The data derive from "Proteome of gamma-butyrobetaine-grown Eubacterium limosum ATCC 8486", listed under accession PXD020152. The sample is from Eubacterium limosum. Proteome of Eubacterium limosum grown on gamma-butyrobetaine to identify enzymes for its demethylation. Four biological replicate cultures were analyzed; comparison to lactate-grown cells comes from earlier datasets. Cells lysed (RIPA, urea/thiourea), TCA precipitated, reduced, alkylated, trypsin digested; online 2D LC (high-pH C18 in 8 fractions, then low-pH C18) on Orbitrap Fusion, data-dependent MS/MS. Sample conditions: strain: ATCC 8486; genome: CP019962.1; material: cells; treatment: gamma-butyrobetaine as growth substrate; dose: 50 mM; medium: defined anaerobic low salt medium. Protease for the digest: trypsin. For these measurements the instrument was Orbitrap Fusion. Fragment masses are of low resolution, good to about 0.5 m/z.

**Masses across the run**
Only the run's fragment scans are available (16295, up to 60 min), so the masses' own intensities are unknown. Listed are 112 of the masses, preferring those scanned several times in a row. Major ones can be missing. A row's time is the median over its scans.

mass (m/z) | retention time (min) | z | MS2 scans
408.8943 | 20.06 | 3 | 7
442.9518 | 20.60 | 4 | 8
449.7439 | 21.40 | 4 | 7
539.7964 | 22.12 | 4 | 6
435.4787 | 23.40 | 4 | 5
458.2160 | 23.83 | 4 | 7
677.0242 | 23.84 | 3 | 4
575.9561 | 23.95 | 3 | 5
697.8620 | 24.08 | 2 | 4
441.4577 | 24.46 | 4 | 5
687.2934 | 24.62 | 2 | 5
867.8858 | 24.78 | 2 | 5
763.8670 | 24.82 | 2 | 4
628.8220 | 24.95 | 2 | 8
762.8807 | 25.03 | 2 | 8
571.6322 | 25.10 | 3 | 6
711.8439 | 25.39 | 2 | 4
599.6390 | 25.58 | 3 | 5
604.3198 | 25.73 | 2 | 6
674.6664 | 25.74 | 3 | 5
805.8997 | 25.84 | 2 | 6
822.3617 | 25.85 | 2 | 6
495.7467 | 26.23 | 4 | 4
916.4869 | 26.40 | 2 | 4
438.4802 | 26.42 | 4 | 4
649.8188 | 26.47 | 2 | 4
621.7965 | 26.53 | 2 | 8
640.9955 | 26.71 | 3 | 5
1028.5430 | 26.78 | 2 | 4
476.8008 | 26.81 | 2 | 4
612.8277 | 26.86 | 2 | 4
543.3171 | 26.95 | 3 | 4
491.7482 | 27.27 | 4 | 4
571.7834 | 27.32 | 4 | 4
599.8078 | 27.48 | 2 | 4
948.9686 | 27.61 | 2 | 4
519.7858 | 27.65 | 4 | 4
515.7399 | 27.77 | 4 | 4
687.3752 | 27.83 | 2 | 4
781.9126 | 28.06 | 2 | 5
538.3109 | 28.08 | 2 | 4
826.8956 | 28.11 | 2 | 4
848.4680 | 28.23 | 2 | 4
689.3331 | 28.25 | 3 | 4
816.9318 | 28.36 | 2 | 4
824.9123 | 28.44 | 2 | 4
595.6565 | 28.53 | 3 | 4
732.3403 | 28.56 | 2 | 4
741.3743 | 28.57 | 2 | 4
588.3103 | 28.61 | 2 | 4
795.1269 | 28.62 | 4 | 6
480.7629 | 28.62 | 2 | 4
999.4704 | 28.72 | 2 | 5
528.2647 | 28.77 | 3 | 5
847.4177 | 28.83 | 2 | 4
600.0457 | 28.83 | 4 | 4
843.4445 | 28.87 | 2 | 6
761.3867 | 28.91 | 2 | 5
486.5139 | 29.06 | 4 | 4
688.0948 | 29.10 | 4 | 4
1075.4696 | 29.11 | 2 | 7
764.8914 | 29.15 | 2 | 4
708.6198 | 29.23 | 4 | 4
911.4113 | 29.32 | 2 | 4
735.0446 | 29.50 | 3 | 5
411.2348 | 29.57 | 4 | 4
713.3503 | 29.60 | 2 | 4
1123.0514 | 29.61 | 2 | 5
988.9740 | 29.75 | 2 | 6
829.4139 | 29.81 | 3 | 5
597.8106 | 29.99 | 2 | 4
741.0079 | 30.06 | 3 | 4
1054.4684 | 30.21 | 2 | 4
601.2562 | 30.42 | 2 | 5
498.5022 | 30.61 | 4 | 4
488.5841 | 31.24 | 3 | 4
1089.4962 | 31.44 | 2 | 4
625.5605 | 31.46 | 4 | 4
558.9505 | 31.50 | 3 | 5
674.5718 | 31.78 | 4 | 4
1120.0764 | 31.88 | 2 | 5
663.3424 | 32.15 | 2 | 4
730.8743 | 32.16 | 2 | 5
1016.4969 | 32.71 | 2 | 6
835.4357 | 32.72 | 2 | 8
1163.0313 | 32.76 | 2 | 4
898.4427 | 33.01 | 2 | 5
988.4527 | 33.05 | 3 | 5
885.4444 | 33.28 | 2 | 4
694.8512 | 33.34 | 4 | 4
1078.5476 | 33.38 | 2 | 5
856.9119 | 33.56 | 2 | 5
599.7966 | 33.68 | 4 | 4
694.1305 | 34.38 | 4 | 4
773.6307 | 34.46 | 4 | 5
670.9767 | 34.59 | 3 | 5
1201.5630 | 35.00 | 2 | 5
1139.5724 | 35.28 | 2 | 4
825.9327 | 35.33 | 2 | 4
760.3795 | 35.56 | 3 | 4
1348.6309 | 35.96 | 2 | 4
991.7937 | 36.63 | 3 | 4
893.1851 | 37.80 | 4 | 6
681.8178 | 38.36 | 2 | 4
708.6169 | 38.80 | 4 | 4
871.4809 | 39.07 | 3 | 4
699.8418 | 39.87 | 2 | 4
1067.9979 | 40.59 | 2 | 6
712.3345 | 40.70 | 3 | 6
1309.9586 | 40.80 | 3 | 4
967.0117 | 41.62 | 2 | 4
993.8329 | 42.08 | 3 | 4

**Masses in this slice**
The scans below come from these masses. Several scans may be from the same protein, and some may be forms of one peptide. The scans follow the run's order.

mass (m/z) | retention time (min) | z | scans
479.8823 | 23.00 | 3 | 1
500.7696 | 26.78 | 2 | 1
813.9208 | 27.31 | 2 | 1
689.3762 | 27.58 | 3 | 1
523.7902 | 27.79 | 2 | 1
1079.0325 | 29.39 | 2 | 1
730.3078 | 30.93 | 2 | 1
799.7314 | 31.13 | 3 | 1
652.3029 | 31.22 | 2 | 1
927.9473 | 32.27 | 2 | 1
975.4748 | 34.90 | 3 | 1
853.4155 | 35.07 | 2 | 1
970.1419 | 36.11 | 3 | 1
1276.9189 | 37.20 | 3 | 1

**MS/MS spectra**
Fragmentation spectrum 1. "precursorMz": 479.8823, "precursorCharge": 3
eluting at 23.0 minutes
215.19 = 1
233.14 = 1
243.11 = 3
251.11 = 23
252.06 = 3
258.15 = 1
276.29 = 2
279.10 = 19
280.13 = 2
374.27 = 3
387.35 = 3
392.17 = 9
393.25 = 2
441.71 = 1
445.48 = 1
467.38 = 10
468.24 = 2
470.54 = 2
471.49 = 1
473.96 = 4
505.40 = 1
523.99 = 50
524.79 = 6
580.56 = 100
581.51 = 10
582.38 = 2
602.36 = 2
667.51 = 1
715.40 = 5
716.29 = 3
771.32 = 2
ID: DYLIC[Carbamidomethyl]SHASDEK
Reliability: high
Protein: Nicotinate-nucleotide--dimethylbenzimidazole phosphoribosyltransferase (cobT, A0AAC9QVE1)
Ions assigned:
- 276.29: y2
- 467.38: y8(2+)
- 523.99: y9(2+)
- 580.56: y10(2+)
- 279.10: b2
- 392.17: b3
- 251.11: a2
- 473.96: precursor-H2O(3+)
- 393.25: b3 iso1

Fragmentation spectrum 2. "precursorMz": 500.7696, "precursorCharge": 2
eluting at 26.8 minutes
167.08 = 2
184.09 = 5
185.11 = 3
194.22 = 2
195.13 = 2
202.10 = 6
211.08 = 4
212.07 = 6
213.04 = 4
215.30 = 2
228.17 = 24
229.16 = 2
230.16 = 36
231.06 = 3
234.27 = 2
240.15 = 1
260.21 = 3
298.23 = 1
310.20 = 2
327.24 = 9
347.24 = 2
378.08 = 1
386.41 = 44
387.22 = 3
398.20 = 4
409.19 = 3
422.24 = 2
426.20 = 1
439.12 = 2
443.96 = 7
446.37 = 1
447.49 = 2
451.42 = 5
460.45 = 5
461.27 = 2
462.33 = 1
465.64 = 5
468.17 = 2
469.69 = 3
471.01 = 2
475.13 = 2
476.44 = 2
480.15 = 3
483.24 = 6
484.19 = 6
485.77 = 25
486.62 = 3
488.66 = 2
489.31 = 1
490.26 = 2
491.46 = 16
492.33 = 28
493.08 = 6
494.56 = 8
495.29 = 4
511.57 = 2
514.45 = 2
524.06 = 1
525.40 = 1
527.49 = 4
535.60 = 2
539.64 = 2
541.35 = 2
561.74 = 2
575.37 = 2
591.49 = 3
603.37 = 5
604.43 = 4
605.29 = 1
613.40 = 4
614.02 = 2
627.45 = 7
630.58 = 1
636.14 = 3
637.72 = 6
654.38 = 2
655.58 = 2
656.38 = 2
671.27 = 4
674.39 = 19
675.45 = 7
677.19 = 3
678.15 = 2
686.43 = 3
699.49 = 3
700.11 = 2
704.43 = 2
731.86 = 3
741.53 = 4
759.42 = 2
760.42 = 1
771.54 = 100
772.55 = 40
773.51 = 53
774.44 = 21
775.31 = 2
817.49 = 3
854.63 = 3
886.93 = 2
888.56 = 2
ID: NDPVDILSK
Reliability: high
Protein: Nicotinate-nucleotide--dimethylbenzimidazole phosphoribosyltransferase (cobT, A0AAC9QVE1)
Ions assigned:
- 234.27: y2
- 460.45: y4
- 575.37: y5
- 674.39: y6
- 771.54: y7
- 386.41: y7(2+)
- 230.16: b2
- 327.24: b3
- 854.63: b8
- 212.07: b2-H2O
- 310.20: b3-NH3
- 409.19: b4-NH3
- 202.10: a2
- 491.46: precursor-H2O(2+)
- 675.45: y6 iso1
- 772.55: y7 iso1

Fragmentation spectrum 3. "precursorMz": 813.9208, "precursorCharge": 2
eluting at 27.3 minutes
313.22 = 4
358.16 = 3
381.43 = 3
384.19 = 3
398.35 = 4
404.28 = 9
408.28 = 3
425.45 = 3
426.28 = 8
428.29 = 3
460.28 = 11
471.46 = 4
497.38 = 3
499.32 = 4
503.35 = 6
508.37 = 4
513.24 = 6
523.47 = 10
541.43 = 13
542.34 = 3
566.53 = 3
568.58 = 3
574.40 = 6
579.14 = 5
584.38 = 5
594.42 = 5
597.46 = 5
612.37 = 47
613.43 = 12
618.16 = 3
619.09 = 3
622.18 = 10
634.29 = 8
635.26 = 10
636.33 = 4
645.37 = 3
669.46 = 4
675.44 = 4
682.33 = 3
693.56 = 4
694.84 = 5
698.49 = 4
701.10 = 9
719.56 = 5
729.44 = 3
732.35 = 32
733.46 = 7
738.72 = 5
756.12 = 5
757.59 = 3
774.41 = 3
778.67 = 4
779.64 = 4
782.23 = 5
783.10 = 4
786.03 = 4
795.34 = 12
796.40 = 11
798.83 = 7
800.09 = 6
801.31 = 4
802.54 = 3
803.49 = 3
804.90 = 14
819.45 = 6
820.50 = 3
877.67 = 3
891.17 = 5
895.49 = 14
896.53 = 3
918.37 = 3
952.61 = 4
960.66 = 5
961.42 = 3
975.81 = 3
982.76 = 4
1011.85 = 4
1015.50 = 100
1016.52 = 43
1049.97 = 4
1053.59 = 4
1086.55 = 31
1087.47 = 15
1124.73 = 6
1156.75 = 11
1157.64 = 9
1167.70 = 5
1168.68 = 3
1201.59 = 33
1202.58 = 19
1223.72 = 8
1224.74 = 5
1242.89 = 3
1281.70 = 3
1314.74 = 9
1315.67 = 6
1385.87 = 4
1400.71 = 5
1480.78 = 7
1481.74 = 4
ID: GIAALDAPVSGGDVGAEK
Reliability: high
Protein: NAD(P)-dependent oxidoreductase (PTZ04_04320, A0ABT5UNL6)
Ions assigned:
- 404.28: y4
- 503.35: y5
- 675.44: y7
- 732.35: y8
- 819.45: y9
- 1015.50: y11
- 1086.55: y12
- 1201.59: y13
- 1314.74: y14
- 313.22: b4
- 426.28: b5
- 541.43: b6
- 612.37: b7
- 895.49: b10
- 952.61: b11
- 1223.72: b14
- 1480.78: b17
- 408.28: b5-H2O
- 594.42: b7-H2O
- 398.35: a5
- 513.24: a6
- 584.38: a7
- 804.90: precursor-H2O(2+)
- 542.34: b6 iso1
- 613.43: b7 iso1
- 733.46: y8 iso1
- 820.50: y9 iso1
- 896.53: b10 iso1
- 1016.52: y11 iso1
- 1087.47: y12 iso1
- 1202.58: y13 iso1
- 1224.74: b14 iso1
- 1315.67: y14 iso1
- 1481.74: b17 iso1

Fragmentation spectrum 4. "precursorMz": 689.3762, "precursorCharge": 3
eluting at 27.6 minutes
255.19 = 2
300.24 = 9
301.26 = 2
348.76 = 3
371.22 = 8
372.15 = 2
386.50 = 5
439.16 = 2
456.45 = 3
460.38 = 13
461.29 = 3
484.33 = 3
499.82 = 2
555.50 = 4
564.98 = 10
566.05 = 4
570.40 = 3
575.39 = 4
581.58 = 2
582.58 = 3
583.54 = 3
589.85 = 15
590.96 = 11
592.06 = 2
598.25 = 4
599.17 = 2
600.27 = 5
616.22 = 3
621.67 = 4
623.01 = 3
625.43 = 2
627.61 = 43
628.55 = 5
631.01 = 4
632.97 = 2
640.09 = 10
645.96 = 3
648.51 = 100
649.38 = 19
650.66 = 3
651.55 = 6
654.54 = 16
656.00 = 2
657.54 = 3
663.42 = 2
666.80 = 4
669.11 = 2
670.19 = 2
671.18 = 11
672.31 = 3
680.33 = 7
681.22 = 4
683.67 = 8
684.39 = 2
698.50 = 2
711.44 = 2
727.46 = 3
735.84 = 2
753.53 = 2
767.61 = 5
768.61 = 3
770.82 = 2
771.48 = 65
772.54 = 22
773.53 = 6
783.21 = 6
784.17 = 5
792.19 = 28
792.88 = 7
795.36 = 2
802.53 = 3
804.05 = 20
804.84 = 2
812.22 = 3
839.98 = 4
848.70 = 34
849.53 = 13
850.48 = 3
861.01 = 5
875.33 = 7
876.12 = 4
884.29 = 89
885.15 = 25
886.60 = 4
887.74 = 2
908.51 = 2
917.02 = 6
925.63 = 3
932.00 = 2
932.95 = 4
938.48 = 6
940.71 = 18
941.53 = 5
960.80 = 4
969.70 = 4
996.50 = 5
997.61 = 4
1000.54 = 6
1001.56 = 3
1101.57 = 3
Relative to scan 2, the neutral mass is about 1065.58 Da heavier. Recurring here: that scan's y4, y5 and y7.
ID: DAIALNKPDKNDPVDILSK
Reliability: high
Protein: Nicotinate-nucleotide--dimethylbenzimidazole phosphoribosyltransferase (cobT, A0AAC9QVE1)
Ions assigned:
- 460.38: y4
- 575.39: y5
- 771.48: y7
- 886.60: y8
- 1000.54: y9
- 564.98: y10(2+)
- 671.18: y12(2+)
- 792.19: y14(2+)
- 848.70: y15(2+)
- 884.29: y16(2+)
- 589.85: y16(3+)
- 940.71: y17(2+)
- 627.61: y17(3+)
- 300.24: b3
- 371.22: b4
- 484.33: b5
- 938.48: b9
- 648.51: b12(2+)
- 804.05: b15(2+)
- 372.15: b4 iso1
- 461.29: y4 iso1
- 772.54: y7 iso1
- 887.74: y8 iso1
- 1001.56: y9 iso1

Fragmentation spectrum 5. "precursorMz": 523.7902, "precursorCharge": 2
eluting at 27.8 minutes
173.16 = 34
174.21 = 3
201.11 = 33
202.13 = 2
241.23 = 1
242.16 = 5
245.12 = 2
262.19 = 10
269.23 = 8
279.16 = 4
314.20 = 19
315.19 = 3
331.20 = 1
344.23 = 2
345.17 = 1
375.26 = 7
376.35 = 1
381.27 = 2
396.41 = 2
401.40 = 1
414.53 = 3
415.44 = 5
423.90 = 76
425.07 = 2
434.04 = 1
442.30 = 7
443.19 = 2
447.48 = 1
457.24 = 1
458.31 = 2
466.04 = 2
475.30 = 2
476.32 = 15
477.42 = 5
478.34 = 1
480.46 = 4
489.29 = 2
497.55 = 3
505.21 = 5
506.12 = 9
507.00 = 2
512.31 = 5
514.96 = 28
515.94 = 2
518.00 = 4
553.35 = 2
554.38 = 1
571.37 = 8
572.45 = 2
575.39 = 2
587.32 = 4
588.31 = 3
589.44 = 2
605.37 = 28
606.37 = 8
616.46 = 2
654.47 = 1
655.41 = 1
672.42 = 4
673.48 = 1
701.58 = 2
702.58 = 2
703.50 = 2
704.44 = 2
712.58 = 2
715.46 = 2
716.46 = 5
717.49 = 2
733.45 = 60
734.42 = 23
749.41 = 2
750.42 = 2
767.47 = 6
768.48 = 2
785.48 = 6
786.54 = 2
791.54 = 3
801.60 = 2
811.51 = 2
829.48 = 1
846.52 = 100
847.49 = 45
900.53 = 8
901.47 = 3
ID: SLLQETLDK
Reliability: high
Protein: Nicotinate-nucleotide--dimethylbenzimidazole phosphoribosyltransferase (cobT, A0AAC9QVE1)
Ions assigned:
- 262.19: y2
- 375.26: y3
- 476.32: y4
- 605.37: y5
- 733.45: y6
- 846.52: y7
- 423.90: y7(2+)
- 480.46: y8(2+)
- 201.11: b2
- 314.20: b3
- 442.30: b4
- 571.37: b5
- 672.42: b6
- 785.48: b7
- 900.53: b8
- 245.12: y2-NH3
- 587.32: y5-H2O
- 716.46: y6-NH3
- 767.47: b7-H2O
- 173.16: a2
- 514.96: precursor-H2O(2+)
- 376.35: y3 iso1
- 443.19: b4 iso1
- 477.42: y4 iso1
- 572.45: b5 iso1
- 606.37: y5 iso1
- 673.48: b6 iso1
- 717.49: y6-NH3 iso1
- 734.42: y6 iso1
- 786.54: b7 iso1
- 847.49: y7 iso1
- 901.47: b8 iso1

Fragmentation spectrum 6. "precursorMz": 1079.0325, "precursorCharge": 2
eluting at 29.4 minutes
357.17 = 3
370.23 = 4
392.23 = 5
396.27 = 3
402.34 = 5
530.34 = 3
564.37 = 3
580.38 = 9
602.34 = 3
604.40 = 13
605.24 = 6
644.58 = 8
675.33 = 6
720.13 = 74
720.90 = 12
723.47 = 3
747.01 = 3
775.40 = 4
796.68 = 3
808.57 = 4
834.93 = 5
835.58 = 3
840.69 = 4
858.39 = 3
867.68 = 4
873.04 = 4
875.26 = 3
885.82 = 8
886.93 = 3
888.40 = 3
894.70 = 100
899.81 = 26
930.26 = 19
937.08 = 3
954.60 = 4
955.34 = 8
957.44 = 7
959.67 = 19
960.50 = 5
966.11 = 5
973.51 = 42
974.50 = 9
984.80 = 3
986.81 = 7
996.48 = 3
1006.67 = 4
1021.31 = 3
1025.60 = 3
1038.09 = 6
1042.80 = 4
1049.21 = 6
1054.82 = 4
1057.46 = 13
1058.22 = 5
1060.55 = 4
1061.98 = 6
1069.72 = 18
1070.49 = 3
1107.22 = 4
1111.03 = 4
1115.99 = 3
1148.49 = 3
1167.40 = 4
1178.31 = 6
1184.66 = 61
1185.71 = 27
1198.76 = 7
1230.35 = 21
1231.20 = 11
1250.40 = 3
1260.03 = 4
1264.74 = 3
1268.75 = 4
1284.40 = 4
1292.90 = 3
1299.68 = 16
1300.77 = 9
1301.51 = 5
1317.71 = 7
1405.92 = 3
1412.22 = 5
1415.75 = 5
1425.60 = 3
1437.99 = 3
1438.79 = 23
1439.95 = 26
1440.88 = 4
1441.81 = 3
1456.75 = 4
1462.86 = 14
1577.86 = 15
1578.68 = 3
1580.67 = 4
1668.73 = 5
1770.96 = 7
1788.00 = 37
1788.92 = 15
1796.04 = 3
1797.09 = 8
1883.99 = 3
ID: ANIAPIDYDPGASEVNQINR
Reliability: high
Protein: 2-hydroxyglutaryl-CoA dehydratase (B2M23_17455, A0AAC9W400)
Ions assigned:
- 402.34: y3
- 530.34: y4
- 644.58: y5
- 959.67: y8
- 1184.66: y11
- 1299.68: y12
- 1462.86: y13
- 1577.86: y14
- 1788.00: y16
- 894.70: y16(2+)
- 930.26: y17(2+)
- 370.23: b4
- 580.38: b6
- 973.51: b9
- 1198.76: b12
- 1069.72: y10-H2O
- 1770.96: y16-NH3
- 840.69: b8-H2O
- 955.34: b9-H2O
- 1268.75: b13-NH3
- 960.50: y8 iso1
- 974.50: b9 iso1
- 1185.71: y11 iso1
- 1300.77: y12 iso1
- 1578.68: y14 iso1
- 1788.92: y16 iso1

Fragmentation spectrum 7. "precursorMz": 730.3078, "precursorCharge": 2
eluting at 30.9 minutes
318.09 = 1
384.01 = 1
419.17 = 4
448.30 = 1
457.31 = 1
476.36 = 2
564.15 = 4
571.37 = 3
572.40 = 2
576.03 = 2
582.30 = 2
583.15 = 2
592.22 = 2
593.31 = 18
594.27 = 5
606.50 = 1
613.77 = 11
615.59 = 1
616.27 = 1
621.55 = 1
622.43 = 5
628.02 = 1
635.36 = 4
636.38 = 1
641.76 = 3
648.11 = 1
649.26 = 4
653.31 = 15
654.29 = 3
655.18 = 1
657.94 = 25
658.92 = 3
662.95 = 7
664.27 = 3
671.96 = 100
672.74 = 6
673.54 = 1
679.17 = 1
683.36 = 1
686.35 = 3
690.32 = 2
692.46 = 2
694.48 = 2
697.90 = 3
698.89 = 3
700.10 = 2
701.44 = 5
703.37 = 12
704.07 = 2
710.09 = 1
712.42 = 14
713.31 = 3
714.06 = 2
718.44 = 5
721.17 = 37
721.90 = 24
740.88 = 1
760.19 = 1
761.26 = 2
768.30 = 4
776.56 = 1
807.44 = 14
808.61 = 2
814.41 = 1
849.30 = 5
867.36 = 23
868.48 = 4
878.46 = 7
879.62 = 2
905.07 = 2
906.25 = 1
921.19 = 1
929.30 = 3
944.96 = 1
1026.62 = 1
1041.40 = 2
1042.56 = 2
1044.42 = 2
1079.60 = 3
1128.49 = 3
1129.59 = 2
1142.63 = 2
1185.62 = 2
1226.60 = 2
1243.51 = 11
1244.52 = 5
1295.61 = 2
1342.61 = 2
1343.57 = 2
ID: DMATYADVNM[Oxidation]DVV
Reliability: high
Protein: Nicotinate-nucleotide--dimethylbenzimidazole phosphoribosyltransferase (cobT, A0AAC9QVE1)
Ions assigned:
- 593.31: y5
- 807.44: y7
- 878.46: y8
- 1041.40: y9
- 419.17: b4
- 653.31: b6
- 768.30: b7
- 867.36: b8
- 1128.49: b10
- 1243.51: b11
- 635.36: b6-H2O
- 849.30: b8-H2O
- 1226.60: b11-NH3
- 721.17: precursor-H2O(2+)
- 594.27: y5 iso1
- 636.38: b6-H2O iso1
- 654.29: b6 iso1
- 808.61: y7 iso1
- 868.48: b8 iso1
- 879.62: y8 iso1
- 1129.59: b10 iso1
- 1244.52: b11 iso1

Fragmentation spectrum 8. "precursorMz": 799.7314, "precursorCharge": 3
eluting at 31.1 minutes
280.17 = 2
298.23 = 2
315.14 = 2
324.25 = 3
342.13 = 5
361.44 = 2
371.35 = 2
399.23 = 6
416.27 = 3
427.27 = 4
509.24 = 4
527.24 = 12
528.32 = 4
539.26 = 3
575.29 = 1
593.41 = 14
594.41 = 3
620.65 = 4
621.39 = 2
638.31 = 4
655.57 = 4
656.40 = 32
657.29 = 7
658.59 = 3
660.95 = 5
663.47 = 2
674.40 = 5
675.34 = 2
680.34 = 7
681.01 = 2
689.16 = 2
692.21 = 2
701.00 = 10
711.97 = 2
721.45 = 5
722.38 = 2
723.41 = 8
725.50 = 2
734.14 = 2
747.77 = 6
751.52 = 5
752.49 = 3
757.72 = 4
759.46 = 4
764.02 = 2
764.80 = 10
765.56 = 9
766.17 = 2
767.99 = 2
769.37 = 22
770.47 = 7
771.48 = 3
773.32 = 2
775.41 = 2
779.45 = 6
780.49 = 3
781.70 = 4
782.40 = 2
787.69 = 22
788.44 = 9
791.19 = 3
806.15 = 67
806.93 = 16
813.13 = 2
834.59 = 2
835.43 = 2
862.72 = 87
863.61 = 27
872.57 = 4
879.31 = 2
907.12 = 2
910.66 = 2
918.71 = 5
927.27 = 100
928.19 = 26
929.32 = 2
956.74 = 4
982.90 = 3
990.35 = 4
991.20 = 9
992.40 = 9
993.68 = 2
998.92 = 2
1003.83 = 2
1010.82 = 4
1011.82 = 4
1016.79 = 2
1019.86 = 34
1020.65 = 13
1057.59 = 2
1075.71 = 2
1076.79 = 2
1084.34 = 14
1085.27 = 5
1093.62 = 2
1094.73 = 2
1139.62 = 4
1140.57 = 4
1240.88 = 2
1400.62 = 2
ID: ETEGQELPLC[Carbamidomethyl]FTGTLKPGTYR
Reliability: high
Protein: 3-phosphoshikimate 1-carboxyvinyltransferase (aroA, A0AAC9QQZ5)
Ions assigned:
- 593.41: y5
- 721.45: y6
- 1093.62: y10
- 701.00: y12(2+)
- 757.72: y13(2+)
- 806.15: y14(2+)
- 862.72: y15(2+)
- 927.27: y16(2+)
- 991.20: y17(2+)
- 1019.86: y18(2+)
- 1084.34: y19(2+)
- 674.40: b6
- 787.69: b7
- 782.40: b14(2+)
- 342.13: b3-H2O
- 399.23: b4-H2O
- 527.24: b5-H2O
- 656.40: b6-H2O
- 769.37: b7-H2O
- 1139.62: b10-H2O
- 594.41: y5 iso1
- 675.34: b6 iso1
- 722.38: y6 iso1
- 1094.73: y10 iso1

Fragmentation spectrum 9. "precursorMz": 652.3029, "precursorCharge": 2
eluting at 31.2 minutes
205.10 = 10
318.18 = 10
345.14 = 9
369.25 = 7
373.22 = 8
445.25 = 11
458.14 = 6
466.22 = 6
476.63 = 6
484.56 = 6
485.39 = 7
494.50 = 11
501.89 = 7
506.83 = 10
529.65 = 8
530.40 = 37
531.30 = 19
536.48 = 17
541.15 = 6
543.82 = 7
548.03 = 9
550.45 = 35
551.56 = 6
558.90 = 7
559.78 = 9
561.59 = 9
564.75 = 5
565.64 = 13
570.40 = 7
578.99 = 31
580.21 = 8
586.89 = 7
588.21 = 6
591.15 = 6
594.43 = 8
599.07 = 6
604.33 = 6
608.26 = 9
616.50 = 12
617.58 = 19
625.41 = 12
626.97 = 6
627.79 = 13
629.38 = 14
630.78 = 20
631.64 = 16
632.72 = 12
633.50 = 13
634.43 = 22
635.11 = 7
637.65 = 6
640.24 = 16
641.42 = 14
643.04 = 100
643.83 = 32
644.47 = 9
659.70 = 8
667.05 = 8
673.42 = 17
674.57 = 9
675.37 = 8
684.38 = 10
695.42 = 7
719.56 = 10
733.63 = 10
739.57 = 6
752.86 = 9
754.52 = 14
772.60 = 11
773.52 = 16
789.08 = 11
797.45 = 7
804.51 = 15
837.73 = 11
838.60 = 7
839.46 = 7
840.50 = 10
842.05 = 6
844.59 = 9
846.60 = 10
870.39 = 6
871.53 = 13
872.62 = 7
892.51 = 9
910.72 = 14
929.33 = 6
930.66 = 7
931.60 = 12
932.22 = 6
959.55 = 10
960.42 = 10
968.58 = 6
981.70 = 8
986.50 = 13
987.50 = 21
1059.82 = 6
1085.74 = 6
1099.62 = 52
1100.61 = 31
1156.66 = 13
ID: MGGVIHEFDLGE
Reliability: high
Protein: 3-phosphoshikimate 1-carboxyvinyltransferase (aroA, A0AAC9QQZ5)
Ions assigned:
- 205.10: y2
- 318.18: y3
- 846.60: y7
- 959.55: y8
- 586.89: y11(2+)
- 345.14: b4
- 458.14: b5
- 871.53: b8
- 986.50: b9
- 1099.62: b10
- 550.45: b10(2+)
- 1156.66: b11
- 578.99: b11(2+)
- 968.58: b9-H2O
- 643.04: precursor-H2O(2+)
- 872.62: b8 iso1
- 1100.61: b10 iso1

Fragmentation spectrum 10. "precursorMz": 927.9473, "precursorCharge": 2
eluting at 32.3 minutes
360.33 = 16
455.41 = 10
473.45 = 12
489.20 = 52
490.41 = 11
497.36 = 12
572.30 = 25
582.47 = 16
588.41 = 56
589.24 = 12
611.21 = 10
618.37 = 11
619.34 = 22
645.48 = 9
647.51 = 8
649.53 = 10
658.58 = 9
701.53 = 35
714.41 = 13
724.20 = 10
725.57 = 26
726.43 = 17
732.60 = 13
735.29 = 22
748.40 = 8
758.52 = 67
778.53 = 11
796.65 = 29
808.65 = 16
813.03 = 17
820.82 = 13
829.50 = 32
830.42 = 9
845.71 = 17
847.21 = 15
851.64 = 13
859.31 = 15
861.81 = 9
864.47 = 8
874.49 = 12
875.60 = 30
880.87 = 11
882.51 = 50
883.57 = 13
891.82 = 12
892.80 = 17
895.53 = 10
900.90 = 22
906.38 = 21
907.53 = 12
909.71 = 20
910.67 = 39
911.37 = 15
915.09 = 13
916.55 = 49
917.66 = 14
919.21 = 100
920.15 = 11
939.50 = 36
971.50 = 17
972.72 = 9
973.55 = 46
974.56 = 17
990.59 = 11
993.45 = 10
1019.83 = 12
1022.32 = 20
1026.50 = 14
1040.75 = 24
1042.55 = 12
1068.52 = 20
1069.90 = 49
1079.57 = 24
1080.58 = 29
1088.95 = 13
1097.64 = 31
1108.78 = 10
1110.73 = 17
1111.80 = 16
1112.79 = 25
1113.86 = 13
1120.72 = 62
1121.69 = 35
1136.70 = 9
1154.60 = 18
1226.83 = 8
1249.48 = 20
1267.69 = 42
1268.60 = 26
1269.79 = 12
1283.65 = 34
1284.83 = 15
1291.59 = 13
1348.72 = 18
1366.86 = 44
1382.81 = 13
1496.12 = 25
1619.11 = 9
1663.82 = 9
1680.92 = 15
ID: DVEEVYFGSAGIVENAR
Reliability: high
Protein: NAD(P)-dependent oxidoreductase (PTZ04_04320, A0ABT5UNL6)
Ions assigned:
- 360.33: y3
- 489.20: y4
- 588.41: y5
- 701.53: y6
- 758.52: y7
- 829.50: y8
- 916.55: y9
- 973.55: y10
- 1120.72: y11
- 1283.65: y12
- 1382.81: y13
- 572.30: b5
- 735.29: b6
- 882.51: b7
- 939.50: b8
- 1026.50: b9
- 1097.64: b10
- 1154.60: b11
- 1267.69: b12
- 1366.86: b13
- 1680.92: b16
- 864.47: b7-H2O
- 1079.57: b10-H2O
- 1348.72: b13-H2O
- 1663.82: b16-NH3
- 919.21: precursor-H2O(2+)
- 589.24: y5 iso1
- 830.42: y8 iso1
- 883.57: b7 iso1
- 917.66: y9 iso1
- 974.56: y10 iso1
- 1121.69: y11 iso1
- 1268.60: b12 iso1
- 1284.83: y12 iso1

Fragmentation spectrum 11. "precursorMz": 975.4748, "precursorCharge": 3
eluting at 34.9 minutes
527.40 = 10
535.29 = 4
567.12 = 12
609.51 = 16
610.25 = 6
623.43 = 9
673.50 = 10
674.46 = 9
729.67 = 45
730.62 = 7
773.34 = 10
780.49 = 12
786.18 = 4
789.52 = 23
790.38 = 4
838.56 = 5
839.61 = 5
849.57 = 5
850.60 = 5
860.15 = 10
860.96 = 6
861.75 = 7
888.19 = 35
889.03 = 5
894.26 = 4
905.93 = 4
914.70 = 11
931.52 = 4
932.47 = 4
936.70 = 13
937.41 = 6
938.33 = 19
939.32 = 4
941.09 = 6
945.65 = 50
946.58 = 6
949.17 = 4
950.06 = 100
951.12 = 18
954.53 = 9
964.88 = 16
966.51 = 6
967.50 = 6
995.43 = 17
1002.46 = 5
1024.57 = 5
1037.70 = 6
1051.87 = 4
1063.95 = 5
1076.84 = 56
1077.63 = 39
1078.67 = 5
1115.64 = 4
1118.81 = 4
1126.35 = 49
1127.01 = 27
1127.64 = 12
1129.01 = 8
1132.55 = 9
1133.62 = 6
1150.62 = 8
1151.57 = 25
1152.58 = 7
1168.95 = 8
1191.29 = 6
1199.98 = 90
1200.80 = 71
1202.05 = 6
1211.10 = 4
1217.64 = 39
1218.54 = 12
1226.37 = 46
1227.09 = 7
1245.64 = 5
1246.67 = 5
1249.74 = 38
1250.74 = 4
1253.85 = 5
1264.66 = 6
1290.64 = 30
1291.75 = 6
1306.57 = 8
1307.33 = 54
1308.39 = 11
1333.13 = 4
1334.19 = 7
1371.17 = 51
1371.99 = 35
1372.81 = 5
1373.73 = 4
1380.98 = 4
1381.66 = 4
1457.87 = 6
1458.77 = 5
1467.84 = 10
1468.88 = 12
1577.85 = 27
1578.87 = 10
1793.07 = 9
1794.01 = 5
ID: LAGADVFVYDVGM[Oxidation]IPDLPADC[Carbamidomethyl]EAVDKK
Reliability: high
Protein: Nicotinate-nucleotide--dimethylbenzimidazole phosphoribosyltransferase (cobT, A0AAC9QVE1)
Ions assigned:
- 849.57: y7
- 1132.55: y10
- 1245.64: y11
- 623.43: y11(2+)
- 1457.87: y13
- 729.67: y13(2+)
- 786.18: y14(2+)
- 888.19: y16(2+)
- 937.41: y17(2+)
- 995.43: y18(2+)
- 1076.84: y19(2+)
- 1126.35: y20(2+)
- 1199.98: y21(2+)
- 1306.57: y23(2+)
- 527.40: b6
- 773.34: b8
- 1150.62: b11
- 1467.84: b14
- 1793.07: b17
- 945.65: b18(2+)
- 936.70: b18-H2O(2+) or b9
- 1133.62: y10 iso1
- 1458.77: y13 iso1
- 1794.01: b17 iso1

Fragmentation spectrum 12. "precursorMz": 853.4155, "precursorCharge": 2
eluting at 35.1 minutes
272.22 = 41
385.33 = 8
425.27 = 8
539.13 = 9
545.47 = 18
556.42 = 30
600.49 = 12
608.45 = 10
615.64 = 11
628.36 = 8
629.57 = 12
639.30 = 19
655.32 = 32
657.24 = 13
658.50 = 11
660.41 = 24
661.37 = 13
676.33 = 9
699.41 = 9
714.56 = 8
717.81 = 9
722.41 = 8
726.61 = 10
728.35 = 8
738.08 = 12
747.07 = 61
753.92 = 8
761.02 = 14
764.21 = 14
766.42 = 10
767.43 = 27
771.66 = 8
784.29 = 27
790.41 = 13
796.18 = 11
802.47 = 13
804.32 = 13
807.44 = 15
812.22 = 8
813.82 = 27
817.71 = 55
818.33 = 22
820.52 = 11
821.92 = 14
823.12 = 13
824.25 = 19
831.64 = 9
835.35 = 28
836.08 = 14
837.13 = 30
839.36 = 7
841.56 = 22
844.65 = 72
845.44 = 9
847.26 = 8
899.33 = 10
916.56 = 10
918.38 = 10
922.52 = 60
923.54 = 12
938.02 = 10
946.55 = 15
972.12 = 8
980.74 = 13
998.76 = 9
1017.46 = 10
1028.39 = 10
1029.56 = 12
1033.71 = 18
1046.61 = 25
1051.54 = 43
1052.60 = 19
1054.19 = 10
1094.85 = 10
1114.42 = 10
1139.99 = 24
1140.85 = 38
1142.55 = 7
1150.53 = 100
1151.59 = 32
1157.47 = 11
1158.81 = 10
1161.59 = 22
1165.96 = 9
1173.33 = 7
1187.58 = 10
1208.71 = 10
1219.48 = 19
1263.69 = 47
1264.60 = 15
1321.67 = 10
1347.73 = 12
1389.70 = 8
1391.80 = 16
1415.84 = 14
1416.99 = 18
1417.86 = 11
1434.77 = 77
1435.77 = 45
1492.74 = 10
ID: NVTQIVEDFDC[Carbamidomethyl]LPR
Reliability: high
Protein: 2-hydroxyglutaryl-CoA dehydratase (B2M23_17455, A0AAC9W400)
Ions assigned:
- 272.22: y2
- 385.33: y3
- 545.47: y4
- 660.41: y5
- 807.44: y6
- 922.52: y7
- 1051.54: y8
- 1150.53: y9
- 1263.69: y10
- 1391.80: y11
- 1492.74: y12
- 747.07: y12(2+)
- 556.42: b5
- 655.32: b6
- 1046.61: b9
- 1161.59: b10
- 1321.67: b11
- 1434.77: b12
- 790.41: y6-NH3
- 425.27: b4-H2O
- 767.43: b7-NH3
- 1029.56: b9-NH3
- 844.65: precursor-H2O(2+)
- 661.37: y5 iso1
- 923.54: y7 iso1
- 1052.60: y8 iso1
- 1151.59: y9 iso1
- 1264.60: y10 iso1
- 1435.77: b12 iso1

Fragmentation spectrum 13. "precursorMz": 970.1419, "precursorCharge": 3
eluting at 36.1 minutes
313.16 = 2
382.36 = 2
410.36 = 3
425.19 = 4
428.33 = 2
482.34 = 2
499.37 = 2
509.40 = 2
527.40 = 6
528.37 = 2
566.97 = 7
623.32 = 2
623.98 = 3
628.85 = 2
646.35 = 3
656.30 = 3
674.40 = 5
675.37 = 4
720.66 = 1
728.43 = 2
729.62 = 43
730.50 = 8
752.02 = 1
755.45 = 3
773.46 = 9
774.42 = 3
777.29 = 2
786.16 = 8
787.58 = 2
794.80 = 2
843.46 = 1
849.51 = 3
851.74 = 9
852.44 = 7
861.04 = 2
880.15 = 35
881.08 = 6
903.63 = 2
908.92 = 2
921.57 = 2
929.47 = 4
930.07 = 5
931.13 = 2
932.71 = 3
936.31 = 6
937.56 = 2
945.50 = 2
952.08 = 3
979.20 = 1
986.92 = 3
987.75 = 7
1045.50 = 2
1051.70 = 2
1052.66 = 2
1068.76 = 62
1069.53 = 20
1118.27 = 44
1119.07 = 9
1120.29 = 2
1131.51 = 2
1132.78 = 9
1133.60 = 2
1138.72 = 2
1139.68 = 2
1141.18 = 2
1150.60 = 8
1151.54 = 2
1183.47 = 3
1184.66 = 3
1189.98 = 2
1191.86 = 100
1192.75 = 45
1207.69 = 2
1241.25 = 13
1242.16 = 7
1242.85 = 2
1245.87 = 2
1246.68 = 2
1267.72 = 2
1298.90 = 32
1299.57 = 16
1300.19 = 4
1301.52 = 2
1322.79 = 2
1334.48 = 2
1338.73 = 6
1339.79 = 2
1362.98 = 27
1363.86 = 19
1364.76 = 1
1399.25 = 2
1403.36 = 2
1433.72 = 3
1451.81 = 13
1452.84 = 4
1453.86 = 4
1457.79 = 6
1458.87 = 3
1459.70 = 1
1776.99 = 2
Compared with scan 11, this peptide measures about 16.00 Da lighter. Shared peaks include that scan's b6, b8, b11, y7, y13, y13(2+) and y14(2+). Shifted by that mass, divided by the ion's charge: that scan's b14 to 1451.81, y16(2+) to 880.15, y17(2+) to 929.47, y19(2+) to 1068.76, y20(2+) to 1118.27.
ID: LAGADVFVYDVGMIPDLPADC[Carbamidomethyl]EAVDKK
Reliability: high
Protein: Nicotinate-nucleotide--dimethylbenzimidazole phosphoribosyltransferase (cobT, A0AAC9QVE1)
Ions assigned:
- 849.51: y7
- 425.19: y7(2+)
- 1457.79: y13
- 729.62: y13(2+)
- 786.16: y14(2+)
- 851.74: y15(2+)
- 880.15: y16(2+)
- 929.47: y17(2+)
- 986.92: y18(2+)
- 1068.76: y19(2+)
- 1118.27: y20(2+)
- 1191.86: y21(2+)
- 1241.25: y22(2+)
- 1298.90: y23(2+)
- 1362.98: y25(2+)
- 527.40: b6
- 674.40: b7
- 773.46: b8
- 1150.60: b11
- 1207.69: b12
- 1338.73: b13
- 1451.81: b14
- 656.30: b7-H2O
- 755.45: b8-H2O
- 1433.72: b14-H2O
- 646.35: a7
- 528.37: b6 iso1
- 774.42: b8 iso1
- 1151.54: b11 iso1
- 1339.79: b13 iso1
- 1452.84: b14 iso1
- 1458.87: y13 iso1

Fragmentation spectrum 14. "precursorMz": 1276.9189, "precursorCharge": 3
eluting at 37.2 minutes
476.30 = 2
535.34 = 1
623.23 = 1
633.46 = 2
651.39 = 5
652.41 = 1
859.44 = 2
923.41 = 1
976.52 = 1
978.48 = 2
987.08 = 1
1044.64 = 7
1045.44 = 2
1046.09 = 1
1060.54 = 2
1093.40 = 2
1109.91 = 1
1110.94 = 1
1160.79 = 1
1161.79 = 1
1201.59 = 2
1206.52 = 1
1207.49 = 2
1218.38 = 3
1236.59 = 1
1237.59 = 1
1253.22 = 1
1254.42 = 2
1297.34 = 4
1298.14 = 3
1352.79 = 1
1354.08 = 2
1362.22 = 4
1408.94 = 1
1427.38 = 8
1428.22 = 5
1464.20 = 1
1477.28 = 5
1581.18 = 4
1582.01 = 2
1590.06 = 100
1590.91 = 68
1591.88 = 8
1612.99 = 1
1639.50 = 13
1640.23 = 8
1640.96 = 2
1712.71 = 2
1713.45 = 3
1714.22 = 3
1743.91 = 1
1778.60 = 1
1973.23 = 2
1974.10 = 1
ID: unassigned

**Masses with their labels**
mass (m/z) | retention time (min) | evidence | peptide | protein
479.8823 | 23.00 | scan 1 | DYLIC[Carbamidomethyl]SHASDEK | cobT
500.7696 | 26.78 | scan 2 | NDPVDILSK | cobT
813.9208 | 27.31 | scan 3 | GIAALDAPVSGGDVGAEK | NAD(P)-dependent oxidoreductase (A0ABT5UNL6)
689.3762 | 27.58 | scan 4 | DAIALNKPDKNDPVDILSK | cobT
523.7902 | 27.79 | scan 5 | SLLQETLDK | cobT
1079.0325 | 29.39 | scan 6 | ANIAPIDYDPGASEVNQINR | 2-hydroxyglutaryl-CoA dehydratase (A0AAC9W400)
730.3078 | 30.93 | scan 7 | DMATYADVNM[Oxidation]DVV | cobT
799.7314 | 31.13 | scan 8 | ETEGQELPLC[Carbamidomethyl]FTGTLKPGTYR | aroA
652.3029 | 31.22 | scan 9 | MGGVIHEFDLGE | aroA
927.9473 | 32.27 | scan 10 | DVEEVYFGSAGIVENAR | NAD(P)-dependent oxidoreductase (A0ABT5UNL6)
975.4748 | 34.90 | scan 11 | LAGADVFVYDVGM[Oxidation]IPDLPADC[Carbamidomethyl]EAVDKK | cobT
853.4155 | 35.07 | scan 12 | NVTQIVEDFDC[Carbamidomethyl]LPR | 2-hydroxyglutaryl-CoA dehydratase (A0AAC9W400)
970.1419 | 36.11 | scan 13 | LAGADVFVYDVGMIPDLPADC[Carbamidomethyl]EAVDKK | cobT
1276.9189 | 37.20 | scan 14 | unassigned | -

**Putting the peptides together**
- Scans 1, 2, 4, 5, 7, 11 and 13: 6 peptides of Nicotinate-nucleotide--dimethylbenzimidazole phosphoribosyltransferase (cobT, A0AAC9QVE1). These scans cover residues 2-10, 104-130, 220-238, 284-295 and 338-350 of its 350 residues.
- Scans 3 and 10: 2 peptides of NAD(P)-dependent oxidoreductase (PTZ04_04320, A0ABT5UNL6). These scans cover residues 69-85 and 112-129 of its 286 residues.
- Scans 6 and 12: 2 peptides of 2-hydroxyglutaryl-CoA dehydratase (B2M23_17455, A0AAC9W400). These scans cover residues 1196-1209 and 1376-1395 of its 1409 residues.
- Scans 8 and 9: 2 peptides of 3-phosphoshikimate 1-carboxyvinyltransferase (aroA, A0AAC9QQZ5). These scans cover residues 143-163 and 422-433 of its 433 residues.